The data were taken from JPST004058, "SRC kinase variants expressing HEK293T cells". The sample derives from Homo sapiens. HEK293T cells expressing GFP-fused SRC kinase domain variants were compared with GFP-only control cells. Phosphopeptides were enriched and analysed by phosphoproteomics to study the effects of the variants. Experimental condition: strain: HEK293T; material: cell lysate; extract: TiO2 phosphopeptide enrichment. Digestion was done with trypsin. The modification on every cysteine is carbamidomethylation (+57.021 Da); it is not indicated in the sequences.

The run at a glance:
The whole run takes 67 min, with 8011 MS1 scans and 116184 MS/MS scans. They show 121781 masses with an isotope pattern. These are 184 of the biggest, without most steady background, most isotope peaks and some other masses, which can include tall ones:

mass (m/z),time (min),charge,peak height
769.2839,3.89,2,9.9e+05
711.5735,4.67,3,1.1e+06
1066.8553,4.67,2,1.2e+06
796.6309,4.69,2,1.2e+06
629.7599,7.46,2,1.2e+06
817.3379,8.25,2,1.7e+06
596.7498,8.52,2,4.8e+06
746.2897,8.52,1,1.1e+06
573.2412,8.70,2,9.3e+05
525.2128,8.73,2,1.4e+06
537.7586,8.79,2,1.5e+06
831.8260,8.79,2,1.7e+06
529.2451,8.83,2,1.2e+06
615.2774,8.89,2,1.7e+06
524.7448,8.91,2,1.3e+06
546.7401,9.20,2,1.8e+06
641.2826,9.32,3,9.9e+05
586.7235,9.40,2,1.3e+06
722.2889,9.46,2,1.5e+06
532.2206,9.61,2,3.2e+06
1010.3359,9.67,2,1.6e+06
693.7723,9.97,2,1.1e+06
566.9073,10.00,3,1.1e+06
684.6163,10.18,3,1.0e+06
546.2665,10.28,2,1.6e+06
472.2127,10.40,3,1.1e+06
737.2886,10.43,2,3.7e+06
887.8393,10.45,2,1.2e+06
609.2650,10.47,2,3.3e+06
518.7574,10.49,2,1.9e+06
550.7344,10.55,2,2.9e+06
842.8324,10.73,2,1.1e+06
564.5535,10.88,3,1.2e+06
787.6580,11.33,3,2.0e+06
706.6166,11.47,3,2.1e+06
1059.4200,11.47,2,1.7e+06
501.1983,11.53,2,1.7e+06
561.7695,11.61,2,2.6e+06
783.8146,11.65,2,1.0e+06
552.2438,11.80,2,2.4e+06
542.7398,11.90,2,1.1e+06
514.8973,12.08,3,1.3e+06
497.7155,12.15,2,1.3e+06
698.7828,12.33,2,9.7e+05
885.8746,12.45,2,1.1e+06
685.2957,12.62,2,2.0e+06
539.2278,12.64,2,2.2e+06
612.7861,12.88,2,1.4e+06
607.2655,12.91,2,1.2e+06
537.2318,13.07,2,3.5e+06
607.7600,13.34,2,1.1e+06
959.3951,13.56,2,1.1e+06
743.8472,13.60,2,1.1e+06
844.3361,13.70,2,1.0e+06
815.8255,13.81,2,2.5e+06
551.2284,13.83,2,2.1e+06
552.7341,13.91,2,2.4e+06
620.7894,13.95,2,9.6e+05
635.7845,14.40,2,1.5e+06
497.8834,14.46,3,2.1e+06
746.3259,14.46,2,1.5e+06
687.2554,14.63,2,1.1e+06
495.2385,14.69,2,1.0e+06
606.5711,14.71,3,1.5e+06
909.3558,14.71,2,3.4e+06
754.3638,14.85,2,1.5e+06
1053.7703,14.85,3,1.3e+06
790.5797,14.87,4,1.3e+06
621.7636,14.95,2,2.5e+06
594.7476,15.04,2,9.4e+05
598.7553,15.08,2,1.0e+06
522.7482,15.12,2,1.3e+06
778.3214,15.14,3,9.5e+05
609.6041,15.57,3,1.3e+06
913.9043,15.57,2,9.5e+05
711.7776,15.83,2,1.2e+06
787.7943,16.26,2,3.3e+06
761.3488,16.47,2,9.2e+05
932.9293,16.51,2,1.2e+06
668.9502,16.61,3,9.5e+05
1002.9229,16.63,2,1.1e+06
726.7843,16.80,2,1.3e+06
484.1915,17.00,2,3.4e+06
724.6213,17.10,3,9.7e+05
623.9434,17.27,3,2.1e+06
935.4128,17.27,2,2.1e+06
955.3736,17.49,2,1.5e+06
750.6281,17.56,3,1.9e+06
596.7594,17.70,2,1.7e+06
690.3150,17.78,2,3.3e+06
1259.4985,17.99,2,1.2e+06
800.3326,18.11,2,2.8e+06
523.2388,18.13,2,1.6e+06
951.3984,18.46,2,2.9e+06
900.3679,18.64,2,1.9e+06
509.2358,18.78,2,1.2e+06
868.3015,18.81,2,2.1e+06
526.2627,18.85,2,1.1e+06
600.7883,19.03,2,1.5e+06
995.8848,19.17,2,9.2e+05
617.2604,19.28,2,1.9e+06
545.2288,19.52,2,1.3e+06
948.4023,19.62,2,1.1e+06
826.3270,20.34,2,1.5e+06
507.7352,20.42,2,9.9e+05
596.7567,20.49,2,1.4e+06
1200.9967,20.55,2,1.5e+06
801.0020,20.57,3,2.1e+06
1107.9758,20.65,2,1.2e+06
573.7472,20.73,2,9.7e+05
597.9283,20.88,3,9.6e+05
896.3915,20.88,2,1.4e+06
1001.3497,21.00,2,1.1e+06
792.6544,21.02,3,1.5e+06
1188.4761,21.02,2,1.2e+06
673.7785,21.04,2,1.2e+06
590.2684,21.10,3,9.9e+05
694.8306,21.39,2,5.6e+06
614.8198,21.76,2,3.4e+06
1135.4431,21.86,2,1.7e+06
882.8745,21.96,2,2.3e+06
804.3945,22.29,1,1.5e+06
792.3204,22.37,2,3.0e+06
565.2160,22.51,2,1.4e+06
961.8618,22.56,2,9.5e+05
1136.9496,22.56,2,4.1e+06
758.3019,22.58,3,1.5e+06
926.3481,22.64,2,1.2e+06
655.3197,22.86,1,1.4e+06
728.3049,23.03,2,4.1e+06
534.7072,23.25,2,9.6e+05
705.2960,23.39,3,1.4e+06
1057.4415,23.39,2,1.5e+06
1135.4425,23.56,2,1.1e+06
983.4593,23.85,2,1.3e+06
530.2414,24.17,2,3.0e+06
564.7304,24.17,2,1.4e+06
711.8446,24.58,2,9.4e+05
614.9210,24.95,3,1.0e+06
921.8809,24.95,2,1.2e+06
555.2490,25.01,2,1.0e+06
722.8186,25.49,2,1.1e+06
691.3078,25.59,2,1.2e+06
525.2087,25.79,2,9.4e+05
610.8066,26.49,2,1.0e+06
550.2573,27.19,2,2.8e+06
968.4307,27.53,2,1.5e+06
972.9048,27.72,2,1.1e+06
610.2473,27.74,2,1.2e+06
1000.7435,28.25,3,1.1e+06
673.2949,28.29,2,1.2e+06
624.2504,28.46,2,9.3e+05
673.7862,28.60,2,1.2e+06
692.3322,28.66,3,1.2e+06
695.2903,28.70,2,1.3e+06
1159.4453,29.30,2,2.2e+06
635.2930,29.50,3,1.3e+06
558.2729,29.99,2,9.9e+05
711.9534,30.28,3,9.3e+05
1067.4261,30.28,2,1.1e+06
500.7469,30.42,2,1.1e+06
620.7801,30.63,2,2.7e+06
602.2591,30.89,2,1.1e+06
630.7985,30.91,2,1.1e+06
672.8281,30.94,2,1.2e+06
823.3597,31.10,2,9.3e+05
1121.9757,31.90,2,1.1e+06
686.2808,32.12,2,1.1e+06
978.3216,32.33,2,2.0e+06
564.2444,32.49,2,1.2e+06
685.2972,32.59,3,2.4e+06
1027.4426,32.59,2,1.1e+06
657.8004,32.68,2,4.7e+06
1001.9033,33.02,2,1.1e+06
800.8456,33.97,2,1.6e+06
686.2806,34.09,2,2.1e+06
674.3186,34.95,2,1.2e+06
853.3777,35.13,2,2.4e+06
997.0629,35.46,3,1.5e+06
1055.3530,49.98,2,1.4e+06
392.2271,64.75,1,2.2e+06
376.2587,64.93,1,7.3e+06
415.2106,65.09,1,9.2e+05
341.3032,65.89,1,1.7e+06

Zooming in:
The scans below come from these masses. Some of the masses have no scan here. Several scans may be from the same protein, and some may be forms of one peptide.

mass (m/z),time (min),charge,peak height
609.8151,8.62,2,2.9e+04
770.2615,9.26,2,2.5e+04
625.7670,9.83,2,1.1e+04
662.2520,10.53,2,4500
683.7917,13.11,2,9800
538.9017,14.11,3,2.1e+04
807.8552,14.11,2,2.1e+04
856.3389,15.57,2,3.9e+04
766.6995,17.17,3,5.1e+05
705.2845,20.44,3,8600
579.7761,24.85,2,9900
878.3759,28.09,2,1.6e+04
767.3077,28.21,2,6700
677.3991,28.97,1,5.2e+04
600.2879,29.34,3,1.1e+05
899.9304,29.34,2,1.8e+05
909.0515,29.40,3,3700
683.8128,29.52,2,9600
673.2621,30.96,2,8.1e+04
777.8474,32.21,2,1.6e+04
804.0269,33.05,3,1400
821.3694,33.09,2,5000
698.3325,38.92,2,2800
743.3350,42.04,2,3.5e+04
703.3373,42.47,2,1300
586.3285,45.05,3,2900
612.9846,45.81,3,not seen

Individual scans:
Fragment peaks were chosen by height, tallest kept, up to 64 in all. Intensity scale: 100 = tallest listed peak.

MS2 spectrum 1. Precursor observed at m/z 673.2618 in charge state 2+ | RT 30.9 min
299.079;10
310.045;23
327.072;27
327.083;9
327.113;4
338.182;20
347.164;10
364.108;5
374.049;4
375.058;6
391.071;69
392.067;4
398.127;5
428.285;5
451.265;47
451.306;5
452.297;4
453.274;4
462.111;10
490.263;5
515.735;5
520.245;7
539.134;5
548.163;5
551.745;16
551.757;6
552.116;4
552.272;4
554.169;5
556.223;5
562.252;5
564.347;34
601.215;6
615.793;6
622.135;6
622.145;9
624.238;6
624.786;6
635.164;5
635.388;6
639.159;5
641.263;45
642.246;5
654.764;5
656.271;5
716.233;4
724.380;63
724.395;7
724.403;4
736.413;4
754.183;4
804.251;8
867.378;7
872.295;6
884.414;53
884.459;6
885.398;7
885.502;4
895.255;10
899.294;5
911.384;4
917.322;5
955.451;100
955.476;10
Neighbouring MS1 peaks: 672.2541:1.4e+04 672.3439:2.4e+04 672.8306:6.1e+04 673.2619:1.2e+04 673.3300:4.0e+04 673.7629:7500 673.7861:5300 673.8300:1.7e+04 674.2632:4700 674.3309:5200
Peptide matches:
1. Y[+79.9663]M[+15.9949]ACCLLYR	99%
Source protein: Tubulin alpha-1A chain (TUBA1A, Q71U36) (or a close relative)
Fragment matches: 327.072 -> b(2)-CH4SO, 338.182 -> y(2), 391.071 -> b(2), 451.265 -> y(3), 462.111 -> b(3), 551.745 -> y(8)^2, 564.347 -> y(4), 622.145 -> b(4), 641.263 -> precursor-CH4SO^2, 724.380 -> y(5), 867.378 -> y(6)-NH3, 884.414 -> y(6), 895.255 -> b(6), 955.451 -> y(7)

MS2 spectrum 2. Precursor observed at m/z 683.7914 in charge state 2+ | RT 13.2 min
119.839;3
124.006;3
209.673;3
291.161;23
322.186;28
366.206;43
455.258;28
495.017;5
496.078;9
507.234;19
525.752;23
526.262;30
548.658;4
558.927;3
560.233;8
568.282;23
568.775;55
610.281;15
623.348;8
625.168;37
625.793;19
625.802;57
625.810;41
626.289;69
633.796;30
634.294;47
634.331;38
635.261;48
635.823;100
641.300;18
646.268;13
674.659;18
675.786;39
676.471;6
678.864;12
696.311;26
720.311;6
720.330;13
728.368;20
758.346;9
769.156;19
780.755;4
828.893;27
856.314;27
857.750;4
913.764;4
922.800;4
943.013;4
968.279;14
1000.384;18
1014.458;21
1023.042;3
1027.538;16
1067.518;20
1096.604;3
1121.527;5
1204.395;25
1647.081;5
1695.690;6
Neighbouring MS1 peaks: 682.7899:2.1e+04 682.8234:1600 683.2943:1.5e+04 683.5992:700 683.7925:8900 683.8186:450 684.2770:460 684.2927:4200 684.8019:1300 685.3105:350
Peptide matches:
1. AQFPSTSGGSGY[+79.9663]K	35%
2. AQFPS[+79.9663]TSGGSGYK	15%
The site of the modification is ambiguous.
Source protein: Zinc finger CCHC domain-containing protein 12 (ZCCHC12, Q6PEW1), if the peptide is right
Fragment matches (first sequence): 758.346 -> b(8)-H2O

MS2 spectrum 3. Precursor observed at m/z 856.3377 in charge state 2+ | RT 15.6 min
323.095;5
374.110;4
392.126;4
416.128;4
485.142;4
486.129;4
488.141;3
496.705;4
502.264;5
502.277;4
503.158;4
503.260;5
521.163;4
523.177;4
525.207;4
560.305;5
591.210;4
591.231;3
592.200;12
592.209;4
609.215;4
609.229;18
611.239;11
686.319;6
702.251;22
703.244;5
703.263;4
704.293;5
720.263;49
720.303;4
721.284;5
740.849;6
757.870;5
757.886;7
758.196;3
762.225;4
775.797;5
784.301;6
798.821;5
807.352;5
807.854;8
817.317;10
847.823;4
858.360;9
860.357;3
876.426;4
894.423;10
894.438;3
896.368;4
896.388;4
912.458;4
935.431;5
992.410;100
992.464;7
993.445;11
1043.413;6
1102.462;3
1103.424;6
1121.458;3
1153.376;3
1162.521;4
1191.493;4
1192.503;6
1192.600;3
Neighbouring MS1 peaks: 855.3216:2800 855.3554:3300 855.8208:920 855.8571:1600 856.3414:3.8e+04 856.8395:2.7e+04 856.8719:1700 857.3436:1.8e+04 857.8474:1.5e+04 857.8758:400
Peptide matches:
1. SGCSEAQPPES[+79.9663]PETR	98%
Source protein: Transforming acidic coiled-coil-containing protein 3 (TACC3, Q9Y6A5)
Fragment matches: 374.110 -> b(4)-H2O, 392.126 -> b(4), 496.705 -> y(8)^2, 502.264 -> y(4), 503.158 -> b(5)-H2O, 521.163 -> b(5), 592.200 -> b(6), 702.251 -> b(7)-H2O, 703.244 -> b(7)-NH3, 704.293 -> y(12)^2, 720.263 -> b(7), 775.797 -> y(13)-NH3^2, 784.301 -> y(13)^2, 807.352 -> precursor-H3PO4^2, 807.854 -> precursor-H3PO4^2 13C, 817.317 -> b(8), 847.823 -> precursor-NH3^2, 894.438 -> y(8)-H3PO4, 896.368 -> b(9)-H2O, 992.410 -> y(8), 1043.413 -> b(10), 1102.462 -> y(9)-H2O, 1103.424 -> y(9)-NH3, 1191.493 -> y(10), 1192.503 -> y(10) 13C

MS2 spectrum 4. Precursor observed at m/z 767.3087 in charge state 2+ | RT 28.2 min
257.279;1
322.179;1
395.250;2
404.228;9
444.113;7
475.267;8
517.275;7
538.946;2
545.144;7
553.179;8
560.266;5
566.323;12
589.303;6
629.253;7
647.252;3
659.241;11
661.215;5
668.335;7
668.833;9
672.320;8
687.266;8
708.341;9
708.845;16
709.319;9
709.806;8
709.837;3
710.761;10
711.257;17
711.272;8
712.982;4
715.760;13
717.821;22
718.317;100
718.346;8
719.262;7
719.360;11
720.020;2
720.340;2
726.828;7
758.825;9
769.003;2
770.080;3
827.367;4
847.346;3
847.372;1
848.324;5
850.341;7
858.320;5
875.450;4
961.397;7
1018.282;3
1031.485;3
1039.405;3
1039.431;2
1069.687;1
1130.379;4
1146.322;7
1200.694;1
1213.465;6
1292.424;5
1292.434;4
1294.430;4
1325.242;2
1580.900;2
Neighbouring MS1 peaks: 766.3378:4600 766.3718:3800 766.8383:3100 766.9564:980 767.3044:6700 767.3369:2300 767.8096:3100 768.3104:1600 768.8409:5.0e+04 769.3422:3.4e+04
Peptide matches:
1. IKSY[+79.9663]DY[+79.9663]EAWAK	75%
2. IKS[+79.9663]YDY[+79.9663]EAWAK	20%
The site of the modification is ambiguous.
Source protein: RNA polymerase II-associated protein 3 (RPAP3, Q9H6T3)
Fragment matches (first sequence): 404.228 -> y(3), 444.113 -> internal-Y[+79.9663]EA, 475.267 -> y(4), 687.266 -> b(5), 710.761 -> y(10)^2, 711.257 -> y(10)^2 13C, 718.317 -> precursor-H3PO4^2, 847.346 -> y(6), 1130.379 -> b(8), 1292.424 -> y(9)

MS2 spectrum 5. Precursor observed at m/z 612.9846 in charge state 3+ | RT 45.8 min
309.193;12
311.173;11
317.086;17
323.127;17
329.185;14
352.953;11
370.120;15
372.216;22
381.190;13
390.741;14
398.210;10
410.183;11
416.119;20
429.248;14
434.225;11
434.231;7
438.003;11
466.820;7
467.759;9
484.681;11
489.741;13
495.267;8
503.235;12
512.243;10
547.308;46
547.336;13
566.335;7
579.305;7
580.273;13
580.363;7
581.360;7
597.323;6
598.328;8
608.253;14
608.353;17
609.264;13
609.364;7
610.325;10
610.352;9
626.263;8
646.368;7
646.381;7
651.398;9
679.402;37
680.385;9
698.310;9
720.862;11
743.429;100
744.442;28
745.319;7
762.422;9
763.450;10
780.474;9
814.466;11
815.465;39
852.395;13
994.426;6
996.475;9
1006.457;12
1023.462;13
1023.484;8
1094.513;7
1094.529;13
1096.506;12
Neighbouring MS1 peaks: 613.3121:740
Peptide matches:
1. IHFPLATY[+79.9663]APVISAEK	95%
Source protein: Tubulin alpha-1A chain (TUBA1A, Q71U36) (or a close relative)
Fragment matches: 329.185 -> y(3)-H2O, 372.216 -> y(7)^2, 416.119 -> internal-ATY[+79.9663], 429.248 -> internal-FPLA, 434.225 -> y(4), 495.267 -> b(4), 503.235 -> b(8)-H2O^2, 512.243 -> b(8)^2, 547.308 -> y(5), 580.363 -> a(5), 597.323 -> internal-PVISAE, 608.353 -> b(5), 646.381 -> y(6), 651.398 -> a(6), 679.402 -> b(6), 743.429 -> y(7), 762.422 -> b(7)-H2O, 814.466 -> y(8), 1023.462 -> b(8), 1094.513 -> b(9)

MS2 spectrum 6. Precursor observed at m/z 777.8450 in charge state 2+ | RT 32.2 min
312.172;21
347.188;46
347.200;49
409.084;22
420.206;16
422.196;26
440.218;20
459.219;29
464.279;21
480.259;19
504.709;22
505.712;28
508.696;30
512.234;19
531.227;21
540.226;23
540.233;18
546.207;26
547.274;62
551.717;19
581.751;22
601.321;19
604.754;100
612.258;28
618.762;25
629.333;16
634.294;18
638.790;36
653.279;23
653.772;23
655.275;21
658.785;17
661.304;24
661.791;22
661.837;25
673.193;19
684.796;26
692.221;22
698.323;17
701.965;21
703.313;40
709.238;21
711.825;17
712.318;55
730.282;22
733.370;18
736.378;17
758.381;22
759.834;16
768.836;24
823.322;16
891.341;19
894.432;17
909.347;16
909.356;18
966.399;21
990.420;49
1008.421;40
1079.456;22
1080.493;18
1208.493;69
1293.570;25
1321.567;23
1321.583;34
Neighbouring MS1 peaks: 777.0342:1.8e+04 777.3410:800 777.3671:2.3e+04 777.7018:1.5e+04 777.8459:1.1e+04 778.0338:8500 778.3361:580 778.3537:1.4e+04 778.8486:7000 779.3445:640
Peptide matches:
1. AY[+79.9663]HEQLSVAEITN	99%
Source protein: Tubulin alpha-1A chain (TUBA1A, Q71U36) (or a close relative)
Fragment matches: 347.188 -> y(3), 504.709 -> b(8)^2, 531.227 -> b(9)-H2O^2, 540.233 -> b(9)^2, 547.274 -> y(5), 604.754 -> b(10)^2, 661.304 -> b(11)^2, 692.221 -> b(5)-NH3, 703.313 -> b(12)-NH3^2, 709.238 -> b(5), 711.825 -> b(12)^2, 733.370 -> y(7), 768.836 -> precursor-H2O^2, 891.341 -> b(7)-H2O, 909.347 -> b(7), 990.420 -> b(8)-H2O, 1008.421 -> b(8), 1079.456 -> b(9), 1208.493 -> b(10), 1321.583 -> b(11)

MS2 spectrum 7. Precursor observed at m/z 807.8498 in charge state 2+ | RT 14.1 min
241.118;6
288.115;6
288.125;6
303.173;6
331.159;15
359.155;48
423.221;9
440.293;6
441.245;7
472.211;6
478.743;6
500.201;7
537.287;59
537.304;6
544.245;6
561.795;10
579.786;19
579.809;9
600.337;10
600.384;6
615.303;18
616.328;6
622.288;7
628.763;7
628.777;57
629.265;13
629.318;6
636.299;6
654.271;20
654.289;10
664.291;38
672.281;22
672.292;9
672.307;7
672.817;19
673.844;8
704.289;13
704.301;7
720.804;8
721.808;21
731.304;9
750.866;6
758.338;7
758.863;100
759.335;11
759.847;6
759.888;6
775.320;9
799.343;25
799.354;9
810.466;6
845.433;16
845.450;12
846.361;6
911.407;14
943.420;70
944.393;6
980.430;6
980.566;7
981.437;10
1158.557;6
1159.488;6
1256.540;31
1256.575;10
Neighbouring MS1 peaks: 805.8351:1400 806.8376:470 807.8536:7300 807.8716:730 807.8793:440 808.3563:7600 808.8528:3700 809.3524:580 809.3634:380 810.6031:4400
Peptide matches:
1. TADAPSEPAAS[+79.9663]PHQR	99%
Source protein: Protein FAM171A1 (FAM171A1, Q5VUB5)
Fragment matches: 288.115 -> b(3), 303.173 -> y(2), 331.159 -> a(4), 359.155 -> b(4), 423.221 -> y(8)-H3PO4^2, 472.211 -> y(8)^2, 537.287 -> y(4), 579.786 -> y(11)-H3PO4^2, 615.303 -> y(12)-H3PO4^2, 628.777 -> y(11)^2, 654.271 -> b(7)-H2O, 664.291 -> y(12)^2, 672.281 -> b(7), 672.817 -> y(13)-H3PO4^2, 704.289 -> y(5), 721.808 -> y(13)^2, 758.863 -> precursor-H3PO4^2, 775.320 -> y(6), 799.343 -> precursor-NH3^2, 845.433 -> y(8)-H3PO4, 846.361 -> y(7), 911.407 -> b(10), 943.420 -> y(8), 980.430 -> b(11)-H3PO4, 1158.557 -> y(11)-H3PO4, 1159.488 -> y(10), 1256.540 -> y(11)

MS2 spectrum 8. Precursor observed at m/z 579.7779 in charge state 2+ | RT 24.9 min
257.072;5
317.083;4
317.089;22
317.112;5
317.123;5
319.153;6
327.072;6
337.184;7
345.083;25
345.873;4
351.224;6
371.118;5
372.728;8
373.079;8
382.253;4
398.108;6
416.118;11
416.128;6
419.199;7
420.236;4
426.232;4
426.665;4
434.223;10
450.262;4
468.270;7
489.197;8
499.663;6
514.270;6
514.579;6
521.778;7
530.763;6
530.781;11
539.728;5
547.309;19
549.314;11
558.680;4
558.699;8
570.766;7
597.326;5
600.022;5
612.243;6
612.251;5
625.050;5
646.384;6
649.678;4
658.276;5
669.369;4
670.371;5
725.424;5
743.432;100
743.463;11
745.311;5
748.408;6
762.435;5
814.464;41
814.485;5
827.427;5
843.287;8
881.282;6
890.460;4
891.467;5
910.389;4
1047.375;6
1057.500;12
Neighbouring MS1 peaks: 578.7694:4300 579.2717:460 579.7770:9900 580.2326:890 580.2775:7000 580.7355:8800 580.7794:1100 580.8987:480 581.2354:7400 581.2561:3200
Relative to scan 5, this peptide measures about 678.39 Da lighter. The peaks in common include that scan's y(4), y(5), y(6), y(7) and y(8). Shifted by that mass: scan 5's b(9) to 416.118 (b(3) here).
Peptide matches:
1. TY[+79.9663]APVISAEK	99%
Source protein: Tubulin alpha-1A chain (TUBA1A, Q71U36) (or a close relative)
Fragment matches: 317.089 -> a(2), 327.072 -> b(2)-H2O, 345.083 -> b(2), 398.108 -> b(3)-H2O, 416.118 -> b(3), 434.223 -> y(4), 530.781 -> precursor-H3PO4^2, 547.309 -> y(5), 570.766 -> precursor-H2O^2, 597.326 -> internal-PVISAE, 612.243 -> b(5), 646.384 -> y(6), 725.424 -> y(7)-H2O, 743.432 -> y(7), 814.464 -> y(8), 1057.500 -> y(9)

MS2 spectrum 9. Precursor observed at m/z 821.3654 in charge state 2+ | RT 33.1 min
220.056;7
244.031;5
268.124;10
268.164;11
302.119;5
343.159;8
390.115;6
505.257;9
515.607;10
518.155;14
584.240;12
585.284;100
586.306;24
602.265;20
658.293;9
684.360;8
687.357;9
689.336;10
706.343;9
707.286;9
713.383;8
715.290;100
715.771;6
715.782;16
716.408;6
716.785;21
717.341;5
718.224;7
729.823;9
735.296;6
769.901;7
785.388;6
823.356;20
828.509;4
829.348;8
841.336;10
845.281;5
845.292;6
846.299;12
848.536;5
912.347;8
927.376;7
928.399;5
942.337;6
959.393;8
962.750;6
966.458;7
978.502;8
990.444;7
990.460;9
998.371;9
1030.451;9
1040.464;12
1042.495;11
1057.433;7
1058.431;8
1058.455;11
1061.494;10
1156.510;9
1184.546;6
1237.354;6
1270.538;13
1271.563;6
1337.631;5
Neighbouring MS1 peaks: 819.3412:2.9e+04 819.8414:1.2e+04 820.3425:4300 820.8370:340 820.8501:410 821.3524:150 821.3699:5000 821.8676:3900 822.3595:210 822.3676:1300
Peptide matches:
1. VLCGGDIY[+79.9663]VPEDPK	90%
Source protein: 4-trimethylaminobutyraldehyde dehydrogenase (ALDH9A1, P49189)
Fragment matches: 343.159 -> internal-GGDI, 584.240 -> b(6)-H2O, 585.284 -> y(5), 602.265 -> b(6), 684.360 -> y(6), 715.290 -> y(12)^2, 927.376 -> y(7), 1040.464 -> y(8), 1057.433 -> b(9), 1058.431 -> b(9) 13C

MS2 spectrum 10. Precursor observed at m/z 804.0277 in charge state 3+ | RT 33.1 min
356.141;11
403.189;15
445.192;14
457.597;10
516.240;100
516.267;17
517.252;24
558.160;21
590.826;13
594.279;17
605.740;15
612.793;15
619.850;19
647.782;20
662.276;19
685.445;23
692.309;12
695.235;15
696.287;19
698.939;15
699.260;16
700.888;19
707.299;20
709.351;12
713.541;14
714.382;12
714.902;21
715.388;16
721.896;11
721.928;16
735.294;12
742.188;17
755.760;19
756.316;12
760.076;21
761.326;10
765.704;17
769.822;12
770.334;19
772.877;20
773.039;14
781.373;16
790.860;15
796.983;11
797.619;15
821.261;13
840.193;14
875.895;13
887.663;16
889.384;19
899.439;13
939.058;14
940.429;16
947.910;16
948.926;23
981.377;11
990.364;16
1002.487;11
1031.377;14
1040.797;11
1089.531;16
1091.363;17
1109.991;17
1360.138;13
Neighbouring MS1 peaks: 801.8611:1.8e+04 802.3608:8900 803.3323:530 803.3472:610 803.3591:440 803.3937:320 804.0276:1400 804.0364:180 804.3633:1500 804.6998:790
Peptide matches:
1. S[+79.9663]RQPSGAGLCDISEGTVVPEDR	30%
2. SRQPS[+79.9663]GAGLCDISEGTVVPEDR	15%
3. SRQPSGAGLCDIS[+79.9663]EGTVVPEDR	10%
The site of the modification is ambiguous.
Source protein: Syntaxin-binding protein 5 (STXBP5, Q5T5C0), if the peptide is right
Fragment matches (first sequence): 516.240 -> y(4), 612.793 -> b(12)-H3PO4^2, 696.287 -> b(13)-H2O^2, 714.382 -> y(6), 769.822 -> b(14)^2, 889.384 -> b(17)-H2O^2, 947.910 -> b(18)^2, 1109.991 -> b(21)-NH3^2

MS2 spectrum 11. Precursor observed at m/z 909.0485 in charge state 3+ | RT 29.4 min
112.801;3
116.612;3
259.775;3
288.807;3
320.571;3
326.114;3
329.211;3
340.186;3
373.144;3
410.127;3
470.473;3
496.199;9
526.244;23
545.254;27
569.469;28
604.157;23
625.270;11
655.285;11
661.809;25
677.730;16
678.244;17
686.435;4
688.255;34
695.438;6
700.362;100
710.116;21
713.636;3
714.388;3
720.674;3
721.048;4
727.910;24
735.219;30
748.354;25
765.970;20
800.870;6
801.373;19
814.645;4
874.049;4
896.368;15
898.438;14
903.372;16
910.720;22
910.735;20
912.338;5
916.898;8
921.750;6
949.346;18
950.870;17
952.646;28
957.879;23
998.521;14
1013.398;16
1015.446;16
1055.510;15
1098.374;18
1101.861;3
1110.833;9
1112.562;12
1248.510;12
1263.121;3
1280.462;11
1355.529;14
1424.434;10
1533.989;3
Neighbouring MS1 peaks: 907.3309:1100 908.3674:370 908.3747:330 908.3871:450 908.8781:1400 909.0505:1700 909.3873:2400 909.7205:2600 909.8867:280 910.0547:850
Peptide matches:
1. DNQHQGSY[+79.9663]SEGAQMNGIQPEEIGR	70%
2. DNQHQGS[+79.9663]YSEGAQMNGIQPEEIGR	15%
3. DNQHQGSYS[+79.9663]EGAQMNGIQPEEIGR	5%
The site of the modification is ambiguous.
Source protein: General vesicular transport factor p115 (USO1, O60763)
Fragment matches (first sequence): 526.244 -> internal-PEEIG, 677.730 -> b(12)^2, 700.362 -> y(6), 903.372 -> precursor-NH3^3, 949.346 -> b(17)^2, 998.521 -> y(9), 1013.398 -> b(18)^2, 1112.562 -> y(10), 1248.510 -> y(22)^2

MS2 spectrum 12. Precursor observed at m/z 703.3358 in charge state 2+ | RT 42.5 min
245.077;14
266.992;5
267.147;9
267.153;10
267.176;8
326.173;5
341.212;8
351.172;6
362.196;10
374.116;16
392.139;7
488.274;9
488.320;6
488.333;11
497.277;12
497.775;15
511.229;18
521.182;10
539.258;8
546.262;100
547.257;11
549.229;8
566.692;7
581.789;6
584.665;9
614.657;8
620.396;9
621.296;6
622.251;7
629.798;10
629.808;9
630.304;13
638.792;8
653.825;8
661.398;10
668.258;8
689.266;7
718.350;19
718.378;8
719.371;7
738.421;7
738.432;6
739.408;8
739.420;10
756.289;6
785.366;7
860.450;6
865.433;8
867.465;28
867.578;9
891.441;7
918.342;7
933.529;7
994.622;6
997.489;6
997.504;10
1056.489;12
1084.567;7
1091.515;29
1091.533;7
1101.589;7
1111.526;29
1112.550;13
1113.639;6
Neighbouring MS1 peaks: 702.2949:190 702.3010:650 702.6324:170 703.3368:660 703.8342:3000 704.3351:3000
Peptide matches:
1. FFDEESYSLLR	99%
Source protein: Translocon-associated protein subunit delta (SSR4, P51571)
Fragment matches: 267.147 -> a(2), 488.320 -> y(4), 547.257 -> y(9)-H2O^2, 621.296 -> y(10)-NH3^2, 629.798 -> y(10)^2, 630.304 -> y(10)^2 13C, 668.258 -> b(5), 738.421 -> y(6), 867.465 -> y(7), 918.342 -> b(7), 1111.526 -> y(9)

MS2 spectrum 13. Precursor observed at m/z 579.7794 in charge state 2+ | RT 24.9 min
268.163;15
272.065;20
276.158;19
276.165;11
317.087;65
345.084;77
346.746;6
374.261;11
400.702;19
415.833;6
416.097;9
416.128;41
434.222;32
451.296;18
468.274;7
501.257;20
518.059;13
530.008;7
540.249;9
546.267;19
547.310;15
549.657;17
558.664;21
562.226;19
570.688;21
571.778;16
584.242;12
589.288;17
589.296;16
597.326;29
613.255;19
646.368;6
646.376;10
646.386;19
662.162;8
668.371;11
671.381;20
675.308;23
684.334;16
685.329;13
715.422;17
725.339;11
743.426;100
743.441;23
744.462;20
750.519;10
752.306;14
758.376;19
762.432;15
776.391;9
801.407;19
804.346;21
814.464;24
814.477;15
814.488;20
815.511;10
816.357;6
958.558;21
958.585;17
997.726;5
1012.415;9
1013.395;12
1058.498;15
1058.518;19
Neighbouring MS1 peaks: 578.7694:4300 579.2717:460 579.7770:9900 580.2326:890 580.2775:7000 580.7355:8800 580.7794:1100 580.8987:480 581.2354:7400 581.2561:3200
Same precursor as scan 8 and at about the same time. Recurring here: scan 8's b(2), b(3), y(4), y(5), y(6), y(7) and y(8).
Peptide matches:
1. TY[+79.9663]APVISAEK	99%
Source protein: Tubulin alpha-1A chain (TUBA1A, Q71U36) (or a close relative)
Fragment matches: 276.158 -> y(2), 317.087 -> a(2), 345.084 -> b(2), 416.128 -> b(3), 434.222 -> y(4), 547.310 -> y(5), 597.326 -> internal-PVISAE, 646.376 -> y(6), 725.339 -> b(6), 743.426 -> y(7), 814.464 -> y(8)

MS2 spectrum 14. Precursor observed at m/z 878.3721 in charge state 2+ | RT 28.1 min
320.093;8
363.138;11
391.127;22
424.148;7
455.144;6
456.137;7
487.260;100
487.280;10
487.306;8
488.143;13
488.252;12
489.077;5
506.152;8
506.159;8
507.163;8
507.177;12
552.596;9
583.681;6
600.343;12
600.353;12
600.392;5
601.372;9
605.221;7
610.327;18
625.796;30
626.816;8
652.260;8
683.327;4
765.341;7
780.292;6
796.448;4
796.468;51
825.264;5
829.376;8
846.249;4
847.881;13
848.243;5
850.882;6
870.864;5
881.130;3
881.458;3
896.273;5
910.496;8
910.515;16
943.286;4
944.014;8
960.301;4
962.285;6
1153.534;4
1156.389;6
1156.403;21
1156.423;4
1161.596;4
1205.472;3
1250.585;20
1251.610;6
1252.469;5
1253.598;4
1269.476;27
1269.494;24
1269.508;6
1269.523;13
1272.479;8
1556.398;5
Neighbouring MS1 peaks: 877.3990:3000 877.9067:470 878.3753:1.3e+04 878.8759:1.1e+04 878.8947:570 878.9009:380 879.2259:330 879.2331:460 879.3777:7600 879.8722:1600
Peptide matches:
1. GM[+15.9949]DADPY[+79.9663]NPVLPTNR	99%
Source protein: RNA polymerase II-associated protein 3 (RPAP3, Q9H6T3)
Fragment matches: 320.093 -> b(3), 391.127 -> b(4), 487.260 -> y(4), 488.143 -> b(5)-H2O, 506.152 -> b(5), 600.343 -> y(5), 625.796 -> y(10)^2, 683.327 -> y(11)^2, 796.468 -> y(7), 829.376 -> precursor-H3PO4^2, 846.249 -> b(7), 910.515 -> y(8), 1153.534 -> y(9), 1156.403 -> b(10), 1250.585 -> y(10), 1252.469 -> b(11)-NH3, 1269.494 -> b(11)

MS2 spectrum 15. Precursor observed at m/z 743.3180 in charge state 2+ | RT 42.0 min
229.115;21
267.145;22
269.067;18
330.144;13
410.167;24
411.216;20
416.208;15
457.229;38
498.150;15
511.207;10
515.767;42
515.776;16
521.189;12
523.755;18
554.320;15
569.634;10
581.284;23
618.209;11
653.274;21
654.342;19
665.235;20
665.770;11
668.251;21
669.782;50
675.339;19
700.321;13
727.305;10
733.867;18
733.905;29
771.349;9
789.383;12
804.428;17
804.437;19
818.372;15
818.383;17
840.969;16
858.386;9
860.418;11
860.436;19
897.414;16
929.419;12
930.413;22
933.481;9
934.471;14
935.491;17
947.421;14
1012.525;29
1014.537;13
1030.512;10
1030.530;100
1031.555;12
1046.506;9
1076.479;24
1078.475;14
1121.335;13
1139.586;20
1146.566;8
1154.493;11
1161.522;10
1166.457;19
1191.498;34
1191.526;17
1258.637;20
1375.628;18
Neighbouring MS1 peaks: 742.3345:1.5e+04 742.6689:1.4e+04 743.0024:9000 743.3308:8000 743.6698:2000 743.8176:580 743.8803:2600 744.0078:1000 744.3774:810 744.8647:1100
Relative to scan 12, the neutral mass is about 79.96 Da heavier. Shared peaks include that scan's b(5). Shifted by that mass, divided by the ion's charge: that scan's y(6) to 818.383, y(7) to 947.421, y(9) to 1191.498, y(10)^2 to 669.782.
Peptide matches:
1. FFDEESY[+79.9663]SLLR	95%
Source protein: Translocon-associated protein subunit delta (SSR4, P51571)
Fragment matches: 267.145 -> a(2), 410.167 -> b(3), 521.189 -> internal-FDEE, 668.251 -> b(5), 669.782 -> y(10)^2, 818.383 -> y(6), 929.419 -> y(7)-H2O, 930.413 -> y(7)-NH3, 947.421 -> y(7), 1076.479 -> y(8), 1191.498 -> y(9)

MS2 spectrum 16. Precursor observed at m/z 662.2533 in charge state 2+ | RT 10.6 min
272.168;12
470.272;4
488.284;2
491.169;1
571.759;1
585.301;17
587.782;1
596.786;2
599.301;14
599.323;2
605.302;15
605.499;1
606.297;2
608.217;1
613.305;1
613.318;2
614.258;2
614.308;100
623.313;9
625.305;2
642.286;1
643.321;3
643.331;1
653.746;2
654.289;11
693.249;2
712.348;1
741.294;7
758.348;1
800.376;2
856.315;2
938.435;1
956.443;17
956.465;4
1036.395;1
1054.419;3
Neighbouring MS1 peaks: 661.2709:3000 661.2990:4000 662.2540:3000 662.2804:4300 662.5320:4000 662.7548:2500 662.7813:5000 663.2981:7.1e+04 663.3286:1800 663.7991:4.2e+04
Peptide matches:
1. QDVCQS[+79.9663]YSEK	20%
2. QDVCQSY[+79.9663]SEK	20%
3. QDVCQSYS[+79.9663]EK	20%
The site of the modification is ambiguous.
Source protein: RNA polymerase II-associated protein 3 (RPAP3, Q9H6T3), if the peptide is right
Fragment matches (first sequence): 491.169 -> y(7)^2, 653.746 -> precursor-NH3^2, 693.249 -> y(5)

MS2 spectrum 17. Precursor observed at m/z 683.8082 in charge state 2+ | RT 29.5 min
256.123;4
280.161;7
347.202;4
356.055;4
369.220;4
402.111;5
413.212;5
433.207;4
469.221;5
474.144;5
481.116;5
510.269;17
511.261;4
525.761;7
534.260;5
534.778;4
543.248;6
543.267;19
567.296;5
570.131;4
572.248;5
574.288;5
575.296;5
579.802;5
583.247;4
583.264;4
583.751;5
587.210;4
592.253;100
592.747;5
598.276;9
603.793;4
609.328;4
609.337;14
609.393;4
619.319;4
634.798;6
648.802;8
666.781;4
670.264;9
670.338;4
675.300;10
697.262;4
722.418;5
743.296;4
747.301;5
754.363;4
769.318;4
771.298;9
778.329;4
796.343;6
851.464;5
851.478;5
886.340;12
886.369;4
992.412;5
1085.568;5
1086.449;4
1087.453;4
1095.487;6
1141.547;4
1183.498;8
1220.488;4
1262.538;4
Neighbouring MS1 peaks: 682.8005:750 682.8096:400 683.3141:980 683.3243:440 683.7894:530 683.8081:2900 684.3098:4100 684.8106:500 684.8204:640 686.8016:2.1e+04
Peptide matches:
1. NGTY[+79.9663]ELVYTAR	75%
2. NGT[+79.9663]YELVYTAR	10%
The site of the modification is ambiguous.
Source protein: Tripartite motif-containing protein 3 (TRIM3, O75382)
Fragment matches (first sequence): 347.202 -> y(3), 510.269 -> y(4), 598.276 -> y(9)^2, 609.337 -> y(5), 675.300 -> precursor-NH3^2, 722.418 -> y(6), 851.464 -> y(7)

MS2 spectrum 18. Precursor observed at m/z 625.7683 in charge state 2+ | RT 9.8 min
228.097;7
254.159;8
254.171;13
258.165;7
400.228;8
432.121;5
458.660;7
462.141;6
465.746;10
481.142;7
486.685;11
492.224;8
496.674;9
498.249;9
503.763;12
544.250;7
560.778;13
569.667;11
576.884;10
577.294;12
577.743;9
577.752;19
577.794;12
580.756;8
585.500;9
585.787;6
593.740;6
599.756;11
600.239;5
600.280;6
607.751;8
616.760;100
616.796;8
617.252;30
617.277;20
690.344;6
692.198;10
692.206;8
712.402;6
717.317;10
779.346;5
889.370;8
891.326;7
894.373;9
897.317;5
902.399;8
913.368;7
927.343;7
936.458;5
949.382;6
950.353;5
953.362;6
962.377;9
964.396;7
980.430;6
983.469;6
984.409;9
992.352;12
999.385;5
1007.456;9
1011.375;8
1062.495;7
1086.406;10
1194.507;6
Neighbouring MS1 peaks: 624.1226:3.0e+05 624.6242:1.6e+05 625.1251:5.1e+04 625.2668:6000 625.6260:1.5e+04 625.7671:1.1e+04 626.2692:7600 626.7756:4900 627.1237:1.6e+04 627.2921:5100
Peptide matches:
1. RPSSMY[+79.9663]STGGK	30%
2. RPS[+79.9663]SMYSTGGK	10%
3. RPSS[+79.9663]MYSTGGK	10%
4. RPSSMYS[+79.9663]TGGK	5%
The site of the modification is ambiguous.
Source protein: Tripartite motif-containing protein 3 (TRIM3, O75382), if the peptide is right
Fragment matches (first sequence): 254.159 -> b(2), 486.685 -> b(8)-H2O^2, 616.760 -> precursor-H2O^2, 617.252 -> precursor-NH3^2, 1086.406 -> b(10)-H2O

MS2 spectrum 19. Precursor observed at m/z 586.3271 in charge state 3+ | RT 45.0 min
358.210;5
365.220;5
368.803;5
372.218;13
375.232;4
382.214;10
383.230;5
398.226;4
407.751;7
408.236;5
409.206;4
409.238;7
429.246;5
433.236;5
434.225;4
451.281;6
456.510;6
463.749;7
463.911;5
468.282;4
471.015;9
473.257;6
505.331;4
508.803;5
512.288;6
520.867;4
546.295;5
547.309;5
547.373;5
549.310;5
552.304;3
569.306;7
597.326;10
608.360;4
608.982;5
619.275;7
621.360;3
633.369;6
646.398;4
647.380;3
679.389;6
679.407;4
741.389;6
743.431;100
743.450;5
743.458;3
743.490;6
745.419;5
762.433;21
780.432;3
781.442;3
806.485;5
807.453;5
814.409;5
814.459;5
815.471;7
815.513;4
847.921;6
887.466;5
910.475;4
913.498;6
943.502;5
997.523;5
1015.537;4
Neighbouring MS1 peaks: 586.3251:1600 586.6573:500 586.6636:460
Compared with scan 5, this peptide measures about 79.97 Da lighter. The peaks in common include that scan's b(5), b(6), y(4), y(5), y(7), y(7)^2 and y(8). Moved by the same mass: that scan's b(8) to 943.502.
Peptide matches:
1. IHFPLATYAPVISAEK	99%
Source protein: Tubulin alpha-1A chain (TUBA1A, Q71U36) (or a close relative)
Fragment matches: 358.210 -> internal-FPL, 372.218 -> y(7)^2, 383.230 -> internal-PLAT, 398.226 -> b(3), 429.246 -> internal-FPLA, 434.225 -> y(4), 468.282 -> internal-PVISA, 546.295 -> internal-PLATY, 547.309 -> y(5), 597.326 -> internal-PVISAE, 608.360 -> b(5), 679.389 -> b(6), 743.431 -> y(7), 762.433 -> b(7)-H2O, 780.432 -> b(7), 814.459 -> y(8), 943.502 -> b(8)

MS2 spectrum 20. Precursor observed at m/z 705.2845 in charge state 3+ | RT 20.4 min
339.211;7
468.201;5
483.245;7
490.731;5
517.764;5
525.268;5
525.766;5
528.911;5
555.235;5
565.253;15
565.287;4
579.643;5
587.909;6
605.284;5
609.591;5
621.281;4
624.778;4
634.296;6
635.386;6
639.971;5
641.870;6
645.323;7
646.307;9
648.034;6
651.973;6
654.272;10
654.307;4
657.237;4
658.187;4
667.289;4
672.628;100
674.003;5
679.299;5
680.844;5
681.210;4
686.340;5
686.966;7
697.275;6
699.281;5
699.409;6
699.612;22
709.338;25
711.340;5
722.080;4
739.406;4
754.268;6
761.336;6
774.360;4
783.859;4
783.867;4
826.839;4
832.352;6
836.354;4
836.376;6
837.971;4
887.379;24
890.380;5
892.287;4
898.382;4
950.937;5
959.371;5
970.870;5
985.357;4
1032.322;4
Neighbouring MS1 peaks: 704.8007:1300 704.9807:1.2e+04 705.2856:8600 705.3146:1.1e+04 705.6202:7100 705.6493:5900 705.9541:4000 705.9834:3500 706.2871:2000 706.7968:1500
Peptide matches:
1. [+42.0106]-MNYPGRGS[+79.9663]PRS[+79.9663]PEHNGR	90%
Source protein: Phospholipase DDHD1 (DDHD1, Q8NEL9)
Fragment matches: 483.245 -> y(4), 555.235 -> y(14)^3, 565.253 -> y(9)^2, 609.591 -> y(15)^3, 654.272 -> b(11)-H3PO4^2, 672.628 -> precursor-H3PO4^3, 699.281 -> precursor-H2O^3, 699.612 -> precursor-NH3^3, 709.338 -> y(6), 761.336 -> b(6), 832.352 -> y(14)^2, 887.379 -> b(8)-H3PO4, 985.357 -> b(8)

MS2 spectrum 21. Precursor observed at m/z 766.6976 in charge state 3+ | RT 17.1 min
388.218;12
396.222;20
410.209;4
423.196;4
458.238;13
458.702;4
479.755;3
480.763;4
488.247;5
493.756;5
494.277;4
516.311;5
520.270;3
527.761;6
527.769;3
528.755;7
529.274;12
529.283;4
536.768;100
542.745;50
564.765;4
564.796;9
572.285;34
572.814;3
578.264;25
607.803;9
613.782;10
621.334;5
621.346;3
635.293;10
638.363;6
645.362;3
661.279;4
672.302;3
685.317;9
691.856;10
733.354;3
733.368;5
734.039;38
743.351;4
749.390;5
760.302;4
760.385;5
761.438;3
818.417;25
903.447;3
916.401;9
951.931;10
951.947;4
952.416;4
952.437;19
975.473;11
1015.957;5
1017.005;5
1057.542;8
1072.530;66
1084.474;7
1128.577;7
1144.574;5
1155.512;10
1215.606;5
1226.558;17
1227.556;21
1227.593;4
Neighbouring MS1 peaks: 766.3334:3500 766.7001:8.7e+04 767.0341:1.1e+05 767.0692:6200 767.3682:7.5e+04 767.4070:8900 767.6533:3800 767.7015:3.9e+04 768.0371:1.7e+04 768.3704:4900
Peptide matches:
1. APVQPQQS[+79.9663]PAAAPGGTDEKPSGK	80%
2. PAVQPQQS[+79.9663]PAAAPGGTDEKPSGK	15%
The order of two neighbouring residues is in doubt.
Source protein: 26S proteasome non-ATPase regulatory subunit 2 (PSMD2, Q13200), if the peptide is right
Fragment matches (first sequence): 388.218 -> y(4), 396.222 -> b(4), 488.247 -> y(10)^2, 516.311 -> y(5), 527.761 -> y(11)-H2O^2, 536.768 -> y(11)^2, 572.285 -> y(12)^2, 607.803 -> y(13)^2, 621.334 -> b(6), 645.362 -> y(6), 691.856 -> y(15)^2, 734.039 -> precursor-H3PO4^3, 743.351 -> y(7)-NH3, 749.390 -> b(7), 760.385 -> y(7), 818.417 -> b(8)-H3PO4, 916.401 -> b(8), 951.931 -> y(19)^2, 952.437 -> y(19)^2 13C, 975.473 -> y(10), 1015.957 -> y(20)^2, 1057.542 -> b(11)-H3PO4, 1072.530 -> y(11), 1084.474 -> b(10), 1128.577 -> b(12)-H3PO4, 1155.512 -> b(11), 1226.558 -> b(12), 1227.556 -> b(12) 13C

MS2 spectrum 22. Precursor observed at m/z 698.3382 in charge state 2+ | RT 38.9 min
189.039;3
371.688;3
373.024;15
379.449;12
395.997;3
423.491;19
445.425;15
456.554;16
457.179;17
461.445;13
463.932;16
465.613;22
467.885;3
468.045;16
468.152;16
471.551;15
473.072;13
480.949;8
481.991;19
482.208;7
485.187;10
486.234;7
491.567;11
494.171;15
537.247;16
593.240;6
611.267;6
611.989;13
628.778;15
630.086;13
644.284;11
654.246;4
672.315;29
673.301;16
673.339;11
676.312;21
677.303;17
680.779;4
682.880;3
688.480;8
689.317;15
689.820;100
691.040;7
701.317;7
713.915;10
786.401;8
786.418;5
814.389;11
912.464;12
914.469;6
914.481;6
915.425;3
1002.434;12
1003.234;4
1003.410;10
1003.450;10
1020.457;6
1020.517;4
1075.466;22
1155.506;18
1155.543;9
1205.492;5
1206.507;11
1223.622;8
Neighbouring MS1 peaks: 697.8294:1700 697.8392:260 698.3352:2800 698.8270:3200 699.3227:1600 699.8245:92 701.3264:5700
Peptide matches: unknown

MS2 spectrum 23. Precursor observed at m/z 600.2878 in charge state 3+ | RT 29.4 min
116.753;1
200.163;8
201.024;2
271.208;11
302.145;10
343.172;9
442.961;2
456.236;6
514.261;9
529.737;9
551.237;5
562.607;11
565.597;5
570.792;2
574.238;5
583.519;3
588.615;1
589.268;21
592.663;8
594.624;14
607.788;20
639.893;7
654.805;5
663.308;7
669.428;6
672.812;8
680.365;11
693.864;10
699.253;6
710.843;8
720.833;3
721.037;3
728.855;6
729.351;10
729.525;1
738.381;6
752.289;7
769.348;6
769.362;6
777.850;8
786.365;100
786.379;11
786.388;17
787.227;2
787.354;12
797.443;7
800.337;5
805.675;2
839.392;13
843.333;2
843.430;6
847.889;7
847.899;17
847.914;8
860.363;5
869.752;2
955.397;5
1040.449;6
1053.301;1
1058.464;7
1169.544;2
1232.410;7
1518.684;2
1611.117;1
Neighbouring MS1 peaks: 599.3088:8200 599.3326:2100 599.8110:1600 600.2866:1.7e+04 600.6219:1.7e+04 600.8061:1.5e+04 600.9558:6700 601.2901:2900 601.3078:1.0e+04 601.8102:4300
Peptide matches:
1. NLDIERPTY[+79.9663]TNLNR	90%
Source protein: Tubulin alpha-1A chain (TUBA1A, Q71U36) (or a close relative)
Fragment matches: 514.261 -> internal-DIER, 529.737 -> y(8)^2, 607.788 -> y(9)^2, 663.308 -> y(10)-H2O^2, 728.855 -> y(11)^2, 729.351 -> y(11)^2 13C, 777.850 -> y(12)-NH3^2, 786.365 -> y(12)^2, 843.333 -> y(6)-NH3, 860.363 -> y(6), 1040.449 -> y(8)-H2O, 1058.464 -> y(8)

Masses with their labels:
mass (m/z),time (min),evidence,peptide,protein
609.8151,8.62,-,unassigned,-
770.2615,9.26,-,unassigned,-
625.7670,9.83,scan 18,RPSSMY[+79.9663]STGGK (only a guess),"TRIM3, if the peptide is right"
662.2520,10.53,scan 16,QDVCQS[+79.9663]YSEK (only a guess),"RPAP3, if the peptide is right"
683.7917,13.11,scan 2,AQFPSTSGGSGY[+79.9663]K (only a guess),"ZCCHC12, if the peptide is right"
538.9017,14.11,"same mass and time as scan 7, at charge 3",TADAPSEPAAS[+79.9663]PHQR,FAM171A1
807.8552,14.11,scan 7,TADAPSEPAAS[+79.9663]PHQR,FAM171A1
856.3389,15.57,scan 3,SGCSEAQPPES[+79.9663]PETR,TACC3
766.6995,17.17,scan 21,APVQPQQS[+79.9663]PAAAPGGTDEKPSGK (uncertain),"PSMD2, if the peptide is right"
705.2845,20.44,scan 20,[+42.0106]-MNYPGRGS[+79.9663]PRS[+79.9663]PEHNGR,DDHD1
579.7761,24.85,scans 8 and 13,TY[+79.9663]APVISAEK,TUBA1A (or a close relative)
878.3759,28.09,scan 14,GM[+15.9949]DADPY[+79.9663]NPVLPTNR,RPAP3
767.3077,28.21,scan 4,IKSY[+79.9663]DY[+79.9663]EAWAK (site uncertain),RPAP3
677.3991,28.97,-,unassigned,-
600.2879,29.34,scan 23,NLDIERPTY[+79.9663]TNLNR,TUBA1A (or a close relative)
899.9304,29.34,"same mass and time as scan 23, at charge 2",NLDIERPTY[+79.9663]TNLNR,TUBA1A (or a close relative)
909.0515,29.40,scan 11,DNQHQGSY[+79.9663]SEGAQMNGIQPEEIGR (site uncertain),USO1
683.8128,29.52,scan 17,NGTY[+79.9663]ELVYTAR (site uncertain),TRIM3
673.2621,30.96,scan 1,Y[+79.9663]M[+15.9949]ACCLLYR,TUBA1A (or a close relative)
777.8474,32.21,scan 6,AY[+79.9663]HEQLSVAEITN,TUBA1A (or a close relative)
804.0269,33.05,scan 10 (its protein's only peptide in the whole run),S[+79.9663]RQPSGAGLCDISEGTVVPEDR (only a guess),"STXBP5, if the peptide is right (rests on one peptide)"
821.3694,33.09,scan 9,VLCGGDIY[+79.9663]VPEDPK,ALDH9A1
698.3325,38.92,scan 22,unassigned,-
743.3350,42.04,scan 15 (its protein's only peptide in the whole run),FFDEESY[+79.9663]SLLR,SSR4 (rests on one peptide)
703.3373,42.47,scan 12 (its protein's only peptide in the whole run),FFDEESYSLLR,SSR4 (rests on one peptide)
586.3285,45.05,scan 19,IHFPLATYAPVISAEK,TUBA1A (or a close relative)
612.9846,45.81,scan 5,IHFPLATY[+79.9663]APVISAEK,TUBA1A (or a close relative)

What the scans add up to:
- Scans 1, 5, 6, 8, 13, 19 and 23: 5 peptides of Tubulin alpha-1A chain (TUBA1A, Q71U36). These scans cover residues 216-229, 265-293 and 312-320 of its 451 residues. Each could also come from a close relative.
- Scans 4 and 14: 2 peptides of RNA polymerase II-associated protein 3 (RPAP3, Q9H6T3). These scans cover residues 85-95 and 159-173 of its 665 residues. Scan 16 may belong here too.